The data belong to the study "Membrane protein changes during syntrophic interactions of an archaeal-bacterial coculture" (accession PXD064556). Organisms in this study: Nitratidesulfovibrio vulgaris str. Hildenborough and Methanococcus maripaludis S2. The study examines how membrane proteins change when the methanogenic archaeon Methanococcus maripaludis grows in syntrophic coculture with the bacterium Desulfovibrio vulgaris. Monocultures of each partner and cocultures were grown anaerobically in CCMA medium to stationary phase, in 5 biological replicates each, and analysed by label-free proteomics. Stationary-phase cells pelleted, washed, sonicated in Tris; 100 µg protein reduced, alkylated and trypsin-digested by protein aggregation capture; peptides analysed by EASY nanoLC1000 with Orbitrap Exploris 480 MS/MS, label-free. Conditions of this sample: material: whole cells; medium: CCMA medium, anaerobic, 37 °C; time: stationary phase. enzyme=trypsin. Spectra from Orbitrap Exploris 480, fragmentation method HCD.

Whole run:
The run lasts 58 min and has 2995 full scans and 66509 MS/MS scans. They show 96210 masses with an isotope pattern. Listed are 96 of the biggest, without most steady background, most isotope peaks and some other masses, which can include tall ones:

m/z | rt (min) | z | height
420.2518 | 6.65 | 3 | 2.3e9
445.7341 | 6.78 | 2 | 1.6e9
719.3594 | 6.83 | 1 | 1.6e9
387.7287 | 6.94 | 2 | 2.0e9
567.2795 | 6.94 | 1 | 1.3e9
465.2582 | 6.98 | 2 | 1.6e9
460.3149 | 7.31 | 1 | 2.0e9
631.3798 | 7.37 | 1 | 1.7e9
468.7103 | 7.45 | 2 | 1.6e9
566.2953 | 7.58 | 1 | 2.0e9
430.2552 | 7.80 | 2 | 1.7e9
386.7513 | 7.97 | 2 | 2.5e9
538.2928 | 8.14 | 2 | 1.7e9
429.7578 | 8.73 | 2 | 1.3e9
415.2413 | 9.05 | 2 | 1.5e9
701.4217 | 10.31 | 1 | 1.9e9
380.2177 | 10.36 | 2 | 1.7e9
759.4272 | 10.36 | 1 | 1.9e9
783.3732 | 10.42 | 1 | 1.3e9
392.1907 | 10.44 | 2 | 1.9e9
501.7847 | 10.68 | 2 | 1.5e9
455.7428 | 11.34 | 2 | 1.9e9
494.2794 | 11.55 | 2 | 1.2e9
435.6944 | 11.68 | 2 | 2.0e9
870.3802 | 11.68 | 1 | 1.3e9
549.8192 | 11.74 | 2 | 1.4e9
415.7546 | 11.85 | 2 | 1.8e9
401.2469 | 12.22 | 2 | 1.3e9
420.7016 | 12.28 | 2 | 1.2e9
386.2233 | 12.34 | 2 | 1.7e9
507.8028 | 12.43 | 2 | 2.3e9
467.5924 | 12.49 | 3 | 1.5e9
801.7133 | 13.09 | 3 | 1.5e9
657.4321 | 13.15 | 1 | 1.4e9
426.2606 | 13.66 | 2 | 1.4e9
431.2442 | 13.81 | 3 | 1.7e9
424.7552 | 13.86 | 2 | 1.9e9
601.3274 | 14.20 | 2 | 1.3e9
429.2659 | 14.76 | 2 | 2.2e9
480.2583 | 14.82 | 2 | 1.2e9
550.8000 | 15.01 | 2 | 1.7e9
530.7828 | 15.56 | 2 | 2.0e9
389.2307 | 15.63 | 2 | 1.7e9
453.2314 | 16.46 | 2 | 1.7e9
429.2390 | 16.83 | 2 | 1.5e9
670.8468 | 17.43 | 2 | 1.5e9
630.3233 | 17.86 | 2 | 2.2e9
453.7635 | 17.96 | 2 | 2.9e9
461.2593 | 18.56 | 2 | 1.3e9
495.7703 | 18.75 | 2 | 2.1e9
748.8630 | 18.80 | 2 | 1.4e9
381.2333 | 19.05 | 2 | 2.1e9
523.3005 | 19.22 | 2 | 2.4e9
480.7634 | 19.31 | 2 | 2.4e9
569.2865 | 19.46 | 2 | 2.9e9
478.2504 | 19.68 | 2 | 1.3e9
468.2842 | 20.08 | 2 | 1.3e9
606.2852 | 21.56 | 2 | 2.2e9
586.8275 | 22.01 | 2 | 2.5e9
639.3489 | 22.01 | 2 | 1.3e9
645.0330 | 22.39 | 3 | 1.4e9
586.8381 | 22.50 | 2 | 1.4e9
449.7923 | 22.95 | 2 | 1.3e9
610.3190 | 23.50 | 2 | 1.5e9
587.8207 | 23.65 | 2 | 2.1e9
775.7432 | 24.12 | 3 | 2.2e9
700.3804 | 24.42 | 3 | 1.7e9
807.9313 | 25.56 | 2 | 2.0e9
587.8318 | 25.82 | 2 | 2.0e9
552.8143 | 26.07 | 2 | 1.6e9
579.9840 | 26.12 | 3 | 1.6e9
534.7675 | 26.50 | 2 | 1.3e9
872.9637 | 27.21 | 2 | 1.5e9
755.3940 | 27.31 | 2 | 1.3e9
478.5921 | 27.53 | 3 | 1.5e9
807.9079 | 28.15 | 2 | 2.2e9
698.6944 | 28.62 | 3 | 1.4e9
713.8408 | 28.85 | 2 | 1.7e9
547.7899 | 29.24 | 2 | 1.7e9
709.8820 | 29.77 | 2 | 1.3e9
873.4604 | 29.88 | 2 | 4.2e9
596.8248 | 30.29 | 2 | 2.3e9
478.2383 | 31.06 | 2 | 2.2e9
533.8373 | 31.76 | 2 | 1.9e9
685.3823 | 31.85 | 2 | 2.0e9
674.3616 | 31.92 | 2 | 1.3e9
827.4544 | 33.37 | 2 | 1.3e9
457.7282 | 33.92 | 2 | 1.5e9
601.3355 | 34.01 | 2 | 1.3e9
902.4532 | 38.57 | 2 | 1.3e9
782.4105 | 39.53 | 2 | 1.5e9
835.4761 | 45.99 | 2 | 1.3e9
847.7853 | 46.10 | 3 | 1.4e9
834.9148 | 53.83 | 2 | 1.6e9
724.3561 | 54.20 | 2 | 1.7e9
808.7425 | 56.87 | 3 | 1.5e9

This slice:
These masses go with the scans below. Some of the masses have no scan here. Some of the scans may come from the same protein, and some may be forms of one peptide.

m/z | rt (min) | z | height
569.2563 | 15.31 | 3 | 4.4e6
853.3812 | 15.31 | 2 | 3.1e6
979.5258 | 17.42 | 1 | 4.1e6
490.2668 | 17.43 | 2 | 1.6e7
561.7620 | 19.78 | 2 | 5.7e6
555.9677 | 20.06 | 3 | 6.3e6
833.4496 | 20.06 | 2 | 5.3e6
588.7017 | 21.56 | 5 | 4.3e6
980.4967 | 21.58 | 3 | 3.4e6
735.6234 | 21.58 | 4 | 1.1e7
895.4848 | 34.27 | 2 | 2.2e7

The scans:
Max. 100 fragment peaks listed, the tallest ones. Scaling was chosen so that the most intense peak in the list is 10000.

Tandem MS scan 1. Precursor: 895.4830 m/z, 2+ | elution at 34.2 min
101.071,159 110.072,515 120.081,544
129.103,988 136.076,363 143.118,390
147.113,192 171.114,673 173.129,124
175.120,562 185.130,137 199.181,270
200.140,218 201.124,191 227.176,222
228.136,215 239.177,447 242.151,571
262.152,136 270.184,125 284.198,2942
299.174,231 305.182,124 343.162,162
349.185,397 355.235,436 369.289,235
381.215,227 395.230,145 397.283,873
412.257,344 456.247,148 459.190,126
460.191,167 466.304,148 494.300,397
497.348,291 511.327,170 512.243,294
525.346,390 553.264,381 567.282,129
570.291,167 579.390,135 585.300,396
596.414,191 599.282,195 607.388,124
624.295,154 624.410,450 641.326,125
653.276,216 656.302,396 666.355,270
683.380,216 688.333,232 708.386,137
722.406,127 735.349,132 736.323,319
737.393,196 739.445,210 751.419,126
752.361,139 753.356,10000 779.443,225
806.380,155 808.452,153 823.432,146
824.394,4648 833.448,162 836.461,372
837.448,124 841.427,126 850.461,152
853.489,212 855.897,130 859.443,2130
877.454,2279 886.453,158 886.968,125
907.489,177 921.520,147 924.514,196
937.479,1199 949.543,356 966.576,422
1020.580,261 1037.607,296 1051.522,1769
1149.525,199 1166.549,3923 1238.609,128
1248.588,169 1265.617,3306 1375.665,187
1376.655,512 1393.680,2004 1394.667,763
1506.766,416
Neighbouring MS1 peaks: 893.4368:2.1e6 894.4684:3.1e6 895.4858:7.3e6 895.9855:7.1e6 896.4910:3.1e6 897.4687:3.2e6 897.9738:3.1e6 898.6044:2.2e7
Peptide: GLLLQVDNLAPGSYSSR (prob. 99%)
Source protein: Flagellar hook-associated protein 2 (DVU_0863, Q72DR6, Nitratidesulfovibrio vulgaris)
Marked peaks: imm. Q 101.071, imm. Y 136.076, a2 143.118, b2 171.114, y1 175.120, int(LA) 185.130, int(LL-CO) 199.181, int(QV-CO) 200.140, int(LL) 227.176, int(QV) 228.136, int(LQ) 242.151, y2 262.152, b3 284.198, int(NLA) 299.174, int(QVD) 343.162, y3 349.185, int(LLQ) 355.235, a4 369.289, b4 397.283, int(LQVD) 456.247, a5 497.348, b5 525.346, a6 596.414, y5 599.282, b6-NH3 607.388, b6 624.410, y6 656.302, y13-H2O²⁺ 688.333, b7-NH3 722.406, y7-H2O 735.349, y7-NH3 736.323, b7 739.445, y7 753.356, y8-H2O 806.380, y8 824.394, b8-NH3 836.461, b8 853.489, p-NH3²⁺ 886.968, y9 937.479, b9-NH3 949.543, b9 966.576, b10-NH3 1020.580, b10 1037.607, y10 1051.522, y11-NH3 1149.525, y11 1166.549, y12-NH3 1248.588, y12 1265.617, y13-H2O 1375.665, y13-NH3 1376.655, y13 1393.680, y14 1506.766

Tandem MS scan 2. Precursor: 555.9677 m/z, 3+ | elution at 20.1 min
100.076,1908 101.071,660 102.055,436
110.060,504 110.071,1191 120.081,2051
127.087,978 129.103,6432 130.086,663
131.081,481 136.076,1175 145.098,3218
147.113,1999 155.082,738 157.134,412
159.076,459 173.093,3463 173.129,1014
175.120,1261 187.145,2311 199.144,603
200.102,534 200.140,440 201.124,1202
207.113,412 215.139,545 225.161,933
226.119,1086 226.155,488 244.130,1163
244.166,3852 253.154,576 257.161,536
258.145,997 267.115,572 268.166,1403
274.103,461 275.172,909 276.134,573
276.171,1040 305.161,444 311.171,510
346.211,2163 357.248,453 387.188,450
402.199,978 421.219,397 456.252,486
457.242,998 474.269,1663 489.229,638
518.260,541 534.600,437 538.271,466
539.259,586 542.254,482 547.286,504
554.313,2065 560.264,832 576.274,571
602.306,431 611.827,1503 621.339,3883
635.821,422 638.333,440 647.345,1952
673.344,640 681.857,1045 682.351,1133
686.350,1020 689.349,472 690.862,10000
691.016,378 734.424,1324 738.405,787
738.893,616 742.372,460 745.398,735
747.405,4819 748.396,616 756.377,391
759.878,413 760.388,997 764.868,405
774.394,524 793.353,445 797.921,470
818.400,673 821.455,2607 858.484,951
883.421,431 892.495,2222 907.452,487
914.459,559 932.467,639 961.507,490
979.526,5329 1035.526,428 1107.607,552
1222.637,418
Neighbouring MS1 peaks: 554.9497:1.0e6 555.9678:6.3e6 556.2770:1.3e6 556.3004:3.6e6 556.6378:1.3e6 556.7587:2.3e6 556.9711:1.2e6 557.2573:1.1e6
Peptide: ATISADKSASLFQAQK (prob. 99%)
Source protein: Flagellar hook-associated protein 2 (DVU_0863, Q72DR6, Nitratidesulfovibrio vulgaris)
Marked peaks: imm. Q 101.071, imm. F 120.081, y1-H2O 129.103, y1-NH3 130.086, int(SA-CO) 131.081, a2 145.098, y1 147.113, b2-H2O 155.082, int(SA) 159.076, b2 173.093, int(IS-CO) 173.129, int(TI-CO) 187.145, int(QA) 200.102, int(IS) 201.124, int(TI) 215.139, int(DK) 244.130, y2-H2O 257.161, y2-NH3 258.145, b3-H2O 268.166, int(SAD) 274.103, y2 275.172, int(FQ) 276.134, y5²⁺ 311.171, y3 346.211, int(ISAD) 387.188, int(SADK) 402.199, y4-NH3 457.242, y4 474.269, y10²⁺ 554.313, y11²⁺ 611.827, y5 621.339, y12-H2O²⁺ 638.333, y12²⁺ 647.345, y13-H2O²⁺ 681.857, y13-NH3²⁺ 682.351, y13²⁺ 690.862, y6 734.424, y14-H2O²⁺ 738.405, y14-NH3²⁺ 738.893, y14²⁺ 747.405, b15²⁺ 760.388, b8 774.394, y15²⁺ 797.921, y7 821.455, y8 892.495, b10-H2O 914.459, b10 932.467, y9-H2O 961.507, y9 979.526, y10 1107.607, y11 1222.637

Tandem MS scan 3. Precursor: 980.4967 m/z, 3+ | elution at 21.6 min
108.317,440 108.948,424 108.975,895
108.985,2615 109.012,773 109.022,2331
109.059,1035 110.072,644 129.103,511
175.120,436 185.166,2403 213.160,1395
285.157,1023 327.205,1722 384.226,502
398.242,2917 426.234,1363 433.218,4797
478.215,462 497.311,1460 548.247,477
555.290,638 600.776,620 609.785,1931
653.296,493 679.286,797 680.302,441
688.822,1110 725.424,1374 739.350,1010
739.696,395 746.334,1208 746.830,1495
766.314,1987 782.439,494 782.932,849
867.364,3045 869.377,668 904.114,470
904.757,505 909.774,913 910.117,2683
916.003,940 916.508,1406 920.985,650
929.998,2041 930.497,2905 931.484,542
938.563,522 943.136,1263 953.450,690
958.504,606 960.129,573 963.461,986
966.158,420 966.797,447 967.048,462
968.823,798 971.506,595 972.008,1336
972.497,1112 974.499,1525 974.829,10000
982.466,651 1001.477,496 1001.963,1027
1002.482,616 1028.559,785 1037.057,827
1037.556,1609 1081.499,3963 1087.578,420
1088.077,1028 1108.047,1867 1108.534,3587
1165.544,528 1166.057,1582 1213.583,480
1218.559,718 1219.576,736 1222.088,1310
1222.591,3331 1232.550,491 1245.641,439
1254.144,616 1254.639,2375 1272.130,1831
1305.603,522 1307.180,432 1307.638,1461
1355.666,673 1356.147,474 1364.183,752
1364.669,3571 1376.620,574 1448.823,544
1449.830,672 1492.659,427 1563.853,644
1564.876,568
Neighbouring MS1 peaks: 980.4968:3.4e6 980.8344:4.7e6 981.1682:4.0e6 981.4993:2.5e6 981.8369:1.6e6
Peptide: IVNAVIDGRPAKVDDASHTLTSMDGNSR (prob. 99%)
Source protein: Flagellar hook-associated protein 2 (DVU_0863, Q72DR6, Nitratidesulfovibrio vulgaris)
Marked peaks: imm. H 110.072, y1 175.120, a2 185.166, b2 213.160, int(VNA) 285.157, b3 327.205, int(VNAV) 384.226, b4 398.242, y4 433.218, b5 497.311, y5 548.247, y11-H2O²⁺ 600.776, y11²⁺ 609.785, y12²⁺ 653.296, y6 679.286, y13-NH3²⁺ 680.302, y13²⁺ 688.822, b7 725.424, y14²⁺ 746.334, y14²⁺+i 746.830, y7 766.314, b8 782.439, y8 867.364, y26³⁺ 909.774, y26³⁺+i 910.117, b18-H2O²⁺ 920.985, b18²⁺ 929.998, b18²⁺+i 930.497, b9 938.563, b19-H2O²⁺ 971.506, b19-NH3²⁺ 972.008, p-H2O³⁺ 974.499, p-NH3³⁺ 974.829, y19²⁺ 1001.477, b20-NH3²⁺ 1028.559, b20²⁺ 1037.057, b20²⁺+i 1037.556, y10 1081.499, b21²⁺ 1087.578, b21²⁺+i 1088.077, y21²⁺ 1108.047, y22²⁺ 1165.544, y23-NH3²⁺ 1213.583, y11 1218.559, y23²⁺ 1222.088, y23²⁺+i 1222.591, b24-NH3²⁺ 1245.641, b24²⁺ 1254.144, y12 1305.603, y26-NH3²⁺ 1355.666, y26²⁺ 1364.183, y13 1376.620, b14 1448.823, b14+i 1449.830, b15 1563.853

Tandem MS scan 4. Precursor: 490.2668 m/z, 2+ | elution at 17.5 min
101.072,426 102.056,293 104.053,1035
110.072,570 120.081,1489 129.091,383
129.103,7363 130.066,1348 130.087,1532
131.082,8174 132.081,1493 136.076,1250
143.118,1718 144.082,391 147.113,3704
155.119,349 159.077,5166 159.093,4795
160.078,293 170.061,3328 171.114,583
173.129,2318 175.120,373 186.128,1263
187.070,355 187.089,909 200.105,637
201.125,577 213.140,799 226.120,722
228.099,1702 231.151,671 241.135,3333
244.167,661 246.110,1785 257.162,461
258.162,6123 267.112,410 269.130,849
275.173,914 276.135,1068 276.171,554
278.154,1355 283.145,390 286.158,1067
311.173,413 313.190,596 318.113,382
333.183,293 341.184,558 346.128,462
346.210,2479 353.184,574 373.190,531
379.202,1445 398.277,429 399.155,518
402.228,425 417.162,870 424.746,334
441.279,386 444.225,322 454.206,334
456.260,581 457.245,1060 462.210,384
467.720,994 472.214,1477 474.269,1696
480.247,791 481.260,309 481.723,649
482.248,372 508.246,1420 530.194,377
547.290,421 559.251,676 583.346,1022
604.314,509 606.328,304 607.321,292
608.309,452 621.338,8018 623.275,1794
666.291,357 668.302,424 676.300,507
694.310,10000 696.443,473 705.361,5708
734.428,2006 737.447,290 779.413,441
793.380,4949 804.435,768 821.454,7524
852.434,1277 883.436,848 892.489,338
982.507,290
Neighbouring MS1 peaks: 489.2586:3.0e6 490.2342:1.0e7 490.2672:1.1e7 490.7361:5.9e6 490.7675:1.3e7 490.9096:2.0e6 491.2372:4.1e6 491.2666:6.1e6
Against scan 2, this peptide measures about 686.36 Da lighter. The peaks in common include that scan's y2, y3, y4, y5, y5²⁺, y6, y7 and y8. Moved by the same mass: that scan's b10 to 246.110 (b3 here).
Peptide: SASLFQAQK (prob. 99%)
Source protein: Flagellar hook-associated protein 2 (DVU_0863, Q72DR6, Nitratidesulfovibrio vulgaris)
Marked peaks: imm. Q 101.072, imm. F 120.081, y1-H2O 129.103, y1-NH3 130.087, a2 131.082, y1 147.113, b2 159.077, b3-H2O 228.099, b3 246.110, y2-H2O 257.162, y2 275.173, y5²⁺ 311.173, b4-H2O 341.184, y3 346.210, y7-H2O²⁺ 402.228, y4-H2O 456.260, y4-NH3 457.245, y4 474.269, p-H2O²⁺ 481.260, y5-NH3 604.314, y5 621.338, b7 705.361, y6 734.428, y7-NH3 804.435, y7 821.454, y8 892.489
Apparently also in the isolation window: WVADETMK, charge 2, m/z 490.24; its peaks: y2 278.154, b2 286.158, y3 379.202, y4 508.246, y5 623.275, y6 694.310, y7 793.380

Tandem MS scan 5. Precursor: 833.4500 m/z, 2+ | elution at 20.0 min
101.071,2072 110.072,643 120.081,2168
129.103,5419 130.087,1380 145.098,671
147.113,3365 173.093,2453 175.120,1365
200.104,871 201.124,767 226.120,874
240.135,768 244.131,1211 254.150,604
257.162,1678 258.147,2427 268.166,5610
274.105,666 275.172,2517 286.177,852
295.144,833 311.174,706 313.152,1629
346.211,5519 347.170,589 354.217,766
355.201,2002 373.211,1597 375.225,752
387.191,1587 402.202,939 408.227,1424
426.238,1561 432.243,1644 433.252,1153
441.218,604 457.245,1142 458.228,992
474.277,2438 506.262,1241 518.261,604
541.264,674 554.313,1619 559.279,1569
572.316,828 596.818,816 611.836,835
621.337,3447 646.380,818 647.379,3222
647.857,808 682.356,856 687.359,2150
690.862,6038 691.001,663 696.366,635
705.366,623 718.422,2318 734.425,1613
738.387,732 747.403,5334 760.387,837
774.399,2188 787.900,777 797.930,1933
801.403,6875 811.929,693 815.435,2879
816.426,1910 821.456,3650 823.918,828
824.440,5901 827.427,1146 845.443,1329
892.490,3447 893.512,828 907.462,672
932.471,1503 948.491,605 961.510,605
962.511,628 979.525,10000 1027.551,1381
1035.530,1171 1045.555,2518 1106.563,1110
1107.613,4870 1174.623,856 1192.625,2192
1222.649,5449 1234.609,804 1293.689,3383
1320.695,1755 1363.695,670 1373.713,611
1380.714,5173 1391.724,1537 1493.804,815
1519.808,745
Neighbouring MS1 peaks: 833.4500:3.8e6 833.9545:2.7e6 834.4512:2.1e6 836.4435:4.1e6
Same neutral mass as scan 2, at another charge and at about the same time. The peaks in common include that scan's y9, y10, y10²⁺, y11, y11²⁺, y13²⁺, y14²⁺ and y15²⁺.
Peptide: ATISADKSASLFQAQK (prob. 99%)
Source protein: Flagellar hook-associated protein 2 (DVU_0863, Q72DR6, Nitratidesulfovibrio vulgaris)
Marked peaks: imm. Q 101.071, imm. F 120.081, y1-H2O 129.103, y1-NH3 130.087, a2 145.098, y1 147.113, b2 173.093, int(QA) 200.104, int(IS) 201.124, int(DK) 244.131, y2-H2O 257.162, y2-NH3 258.147, b3-H2O 268.166, int(SAD) 274.105, y2 275.172, b3 286.177, y3 346.211, int(FQA) 347.170, b4-H2O 355.201, b4 373.211, int(ISAD) 387.191, int(SADK) 402.202, b5-H2O 426.238, y4-NH3 457.245, b10-NH3²⁺ 458.228, b6-H2O 541.264, y10²⁺ 554.313, b6 559.279, b12²⁺ 596.818, y11²⁺ 611.836, y5 621.337, y13-NH3²⁺ 682.356, y13²⁺ 690.862, b14²⁺ 696.366, y6 734.425, y14²⁺ 747.403, b15²⁺ 760.387, b8 774.399, y15²⁺ 797.930, y7 821.456, p-H2O²⁺ 824.440, b9-H2O 827.427, b9 845.443, y8 892.490, b10 932.471, y9-H2O 961.510, y9-NH3 962.511, y9 979.525, b11-H2O 1027.551, b11 1045.555, y10 1107.613, b12-H2O 1174.623, b12 1192.625, y11 1222.649, y12 1293.689, b13 1320.695, y13-NH3 1363.695, b14-H2O 1373.713, y13 1380.714, b14 1391.724, y14 1493.804

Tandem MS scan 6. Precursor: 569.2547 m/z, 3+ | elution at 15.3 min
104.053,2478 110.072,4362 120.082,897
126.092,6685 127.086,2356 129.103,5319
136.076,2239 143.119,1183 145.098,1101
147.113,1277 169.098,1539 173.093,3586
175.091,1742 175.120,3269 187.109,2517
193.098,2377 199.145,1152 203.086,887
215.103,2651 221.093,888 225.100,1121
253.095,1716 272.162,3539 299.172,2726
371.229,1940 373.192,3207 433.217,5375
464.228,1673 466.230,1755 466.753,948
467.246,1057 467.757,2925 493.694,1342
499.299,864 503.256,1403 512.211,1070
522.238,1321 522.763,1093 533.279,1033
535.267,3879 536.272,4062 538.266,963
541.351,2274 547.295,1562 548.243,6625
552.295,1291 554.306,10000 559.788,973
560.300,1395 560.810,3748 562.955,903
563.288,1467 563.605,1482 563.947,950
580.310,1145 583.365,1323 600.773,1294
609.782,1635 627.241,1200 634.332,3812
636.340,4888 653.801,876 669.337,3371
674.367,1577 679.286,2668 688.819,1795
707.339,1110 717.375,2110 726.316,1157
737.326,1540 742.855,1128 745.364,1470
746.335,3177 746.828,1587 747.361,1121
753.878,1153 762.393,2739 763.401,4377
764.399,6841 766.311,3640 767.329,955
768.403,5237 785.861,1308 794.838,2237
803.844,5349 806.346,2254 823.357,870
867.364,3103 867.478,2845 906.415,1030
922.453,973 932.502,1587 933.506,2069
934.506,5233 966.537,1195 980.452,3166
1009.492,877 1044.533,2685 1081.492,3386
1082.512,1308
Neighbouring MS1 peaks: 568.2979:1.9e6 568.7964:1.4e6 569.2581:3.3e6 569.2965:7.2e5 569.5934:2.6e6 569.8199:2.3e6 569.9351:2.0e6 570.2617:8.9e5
Relative to scan 3, this peptide measures about 1233.73 Da lighter. The peaks in common include that scan's y5, y6, y7, y8, y10, y11²⁺, y13²⁺ and y14²⁺. Shifted by that mass: scan 3's b14 to 215.103 (b2 here).
Peptide: VDDASHTLTSMDGNSR (prob. 99%)
Source protein: Flagellar hook-associated protein 2 (DVU_0863, Q72DR6, Nitratidesulfovibrio vulgaris)
Marked peaks: imm. M 104.053, imm. H 110.072, y1 175.120, a2 187.109, b2 215.103, y4 433.217, y5 548.243, y11-H2O²⁺ 600.773, y11²⁺ 609.782, y6 679.286, y13²⁺ 688.819, b7 726.316, y14-H2O²⁺ 737.326, y14²⁺ 746.335, y7 766.311, y15-H2O²⁺ 794.838, y15²⁺ 803.844, y8 867.364, y9 980.452, y10 1081.492

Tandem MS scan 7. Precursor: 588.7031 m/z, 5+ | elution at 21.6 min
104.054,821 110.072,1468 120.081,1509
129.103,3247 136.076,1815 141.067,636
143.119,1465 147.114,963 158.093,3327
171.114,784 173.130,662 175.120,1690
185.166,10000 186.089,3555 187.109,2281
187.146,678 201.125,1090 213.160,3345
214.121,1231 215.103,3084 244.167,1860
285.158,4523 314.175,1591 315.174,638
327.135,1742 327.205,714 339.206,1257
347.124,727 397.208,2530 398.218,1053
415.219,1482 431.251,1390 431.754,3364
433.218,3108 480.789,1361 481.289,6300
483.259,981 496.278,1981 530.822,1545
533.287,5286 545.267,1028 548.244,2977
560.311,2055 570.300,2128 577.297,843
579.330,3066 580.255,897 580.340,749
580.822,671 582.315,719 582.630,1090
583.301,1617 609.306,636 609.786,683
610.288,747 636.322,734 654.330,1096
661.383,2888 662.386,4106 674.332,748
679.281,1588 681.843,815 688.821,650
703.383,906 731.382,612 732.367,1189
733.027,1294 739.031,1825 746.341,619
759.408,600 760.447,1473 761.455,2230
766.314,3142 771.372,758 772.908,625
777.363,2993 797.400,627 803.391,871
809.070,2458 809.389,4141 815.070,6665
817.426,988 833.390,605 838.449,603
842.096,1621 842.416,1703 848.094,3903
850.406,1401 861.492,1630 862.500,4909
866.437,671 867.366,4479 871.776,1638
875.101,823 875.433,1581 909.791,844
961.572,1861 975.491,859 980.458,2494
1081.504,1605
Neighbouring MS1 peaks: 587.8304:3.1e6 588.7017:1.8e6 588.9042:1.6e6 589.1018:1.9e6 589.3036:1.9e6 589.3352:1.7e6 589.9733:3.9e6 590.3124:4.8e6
The same neutral mass as scan 3, at another charge and at about the same time. Shared peaks include that scan's y6, y7, y8, y10, y11²⁺, y13²⁺, y14²⁺ and y26³⁺.
Peptide: IVNAVIDGRPAKVDDASHTLTSMDGNSR (prob. 99%)
Source protein: Flagellar hook-associated protein 2 (DVU_0863, Q72DR6, Nitratidesulfovibrio vulgaris)
Marked peaks: imm. M 104.054, imm. H 110.072, y1-NH3 158.093, y1 175.120, a2 185.166, b2 213.160, int(VNA) 285.158, b3 327.205, y4 433.218, y5 548.244, y11²⁺ 609.786, y11²⁺+i 610.288, y6 679.281, y13²⁺ 688.821, y21³⁺ 739.031, y14²⁺ 746.341, y7 766.314, y22³⁺ 777.363, y23³⁺ 815.070, y24³⁺ 848.094, y8 867.366, y25³⁺ 871.776, y26³⁺ 909.791, y9 980.458, y10 1081.504

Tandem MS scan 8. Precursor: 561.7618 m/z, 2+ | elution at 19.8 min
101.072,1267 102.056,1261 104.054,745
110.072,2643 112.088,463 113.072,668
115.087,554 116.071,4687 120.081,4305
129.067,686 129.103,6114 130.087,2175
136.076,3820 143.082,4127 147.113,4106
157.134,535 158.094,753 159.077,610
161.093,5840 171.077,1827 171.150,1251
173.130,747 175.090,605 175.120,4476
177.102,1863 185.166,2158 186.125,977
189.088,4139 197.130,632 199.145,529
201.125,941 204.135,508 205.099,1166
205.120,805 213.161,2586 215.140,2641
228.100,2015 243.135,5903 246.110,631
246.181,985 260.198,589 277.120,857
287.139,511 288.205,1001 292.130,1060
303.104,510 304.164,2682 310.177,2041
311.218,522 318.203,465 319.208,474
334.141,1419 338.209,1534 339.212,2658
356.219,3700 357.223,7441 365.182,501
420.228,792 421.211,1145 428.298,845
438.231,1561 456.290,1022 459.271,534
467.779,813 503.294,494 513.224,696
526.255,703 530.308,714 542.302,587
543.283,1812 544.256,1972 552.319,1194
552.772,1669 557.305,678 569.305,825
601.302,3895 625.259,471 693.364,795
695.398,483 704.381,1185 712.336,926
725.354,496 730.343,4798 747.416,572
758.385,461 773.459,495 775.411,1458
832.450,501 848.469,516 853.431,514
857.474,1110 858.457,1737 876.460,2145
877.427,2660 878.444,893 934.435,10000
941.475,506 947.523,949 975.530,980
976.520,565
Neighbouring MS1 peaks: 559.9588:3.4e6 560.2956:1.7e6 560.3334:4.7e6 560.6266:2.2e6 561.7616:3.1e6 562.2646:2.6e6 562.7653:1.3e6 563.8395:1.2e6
Peptide: STGFEYQYK (prob. 99%)
Source protein: Flagellar hook-associated protein 2 (DVU_0863, Q72DR6, Nitratidesulfovibrio vulgaris)
Marked peaks: imm. Q 101.072, imm. E 102.056, imm. F 120.081, y1-H2O 129.103, y1-NH3 130.087, imm. Y 136.076, y1 147.113, a2 161.093, b2-H2O 171.077, b2 189.088, b3-H2O 228.100, b3 246.110, y2 310.177, int(GFE) 334.141, y3-H2O 420.228, y3-NH3 421.211, y4 601.302, y5-H2O 712.336, y5 730.343, y7 934.435
Apparently also in the isolation window: TRLDAFATVK, charge 2, m/z 561.32; its peaks: y2 246.181, b5 557.305, b7 775.411, b8 876.460, b9 975.530

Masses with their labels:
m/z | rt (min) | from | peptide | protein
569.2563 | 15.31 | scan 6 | VDDASHTLTSMDGNSR | Flagellar hook-associated protein 2 (Q72DR6)
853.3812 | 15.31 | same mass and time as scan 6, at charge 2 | VDDASHTLTSMDGNSR | Flagellar hook-associated protein 2 (Q72DR6)
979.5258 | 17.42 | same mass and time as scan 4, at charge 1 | SASLFQAQK | Flagellar hook-associated protein 2 (Q72DR6)
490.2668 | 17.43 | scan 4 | SASLFQAQK | Flagellar hook-associated protein 2 (Q72DR6)
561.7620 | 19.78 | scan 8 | STGFEYQYK | Flagellar hook-associated protein 2 (Q72DR6)
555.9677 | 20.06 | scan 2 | ATISADKSASLFQAQK | Flagellar hook-associated protein 2 (Q72DR6)
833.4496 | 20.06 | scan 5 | ATISADKSASLFQAQK | Flagellar hook-associated protein 2 (Q72DR6)
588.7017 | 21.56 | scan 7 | IVNAVIDGRPAKVDDASHTLTSMDGNSR | Flagellar hook-associated protein 2 (Q72DR6)
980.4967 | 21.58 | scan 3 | IVNAVIDGRPAKVDDASHTLTSMDGNSR | Flagellar hook-associated protein 2 (Q72DR6)
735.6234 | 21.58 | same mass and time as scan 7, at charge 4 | IVNAVIDGRPAKVDDASHTLTSMDGNSR | Flagellar hook-associated protein 2 (Q72DR6)
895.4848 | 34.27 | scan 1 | GLLLQVDNLAPGSYSSR | Flagellar hook-associated protein 2 (Q72DR6)

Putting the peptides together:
- Scans 1, 2, 3, 4, 5, 6, 7 and 8: 6 peptides of Flagellar hook-associated protein 2 (DVU_0863, Q72DR6, Nitratidesulfovibrio vulgaris). These scans cover residues 301-316, 341-349 and 443-487 of its 575 residues.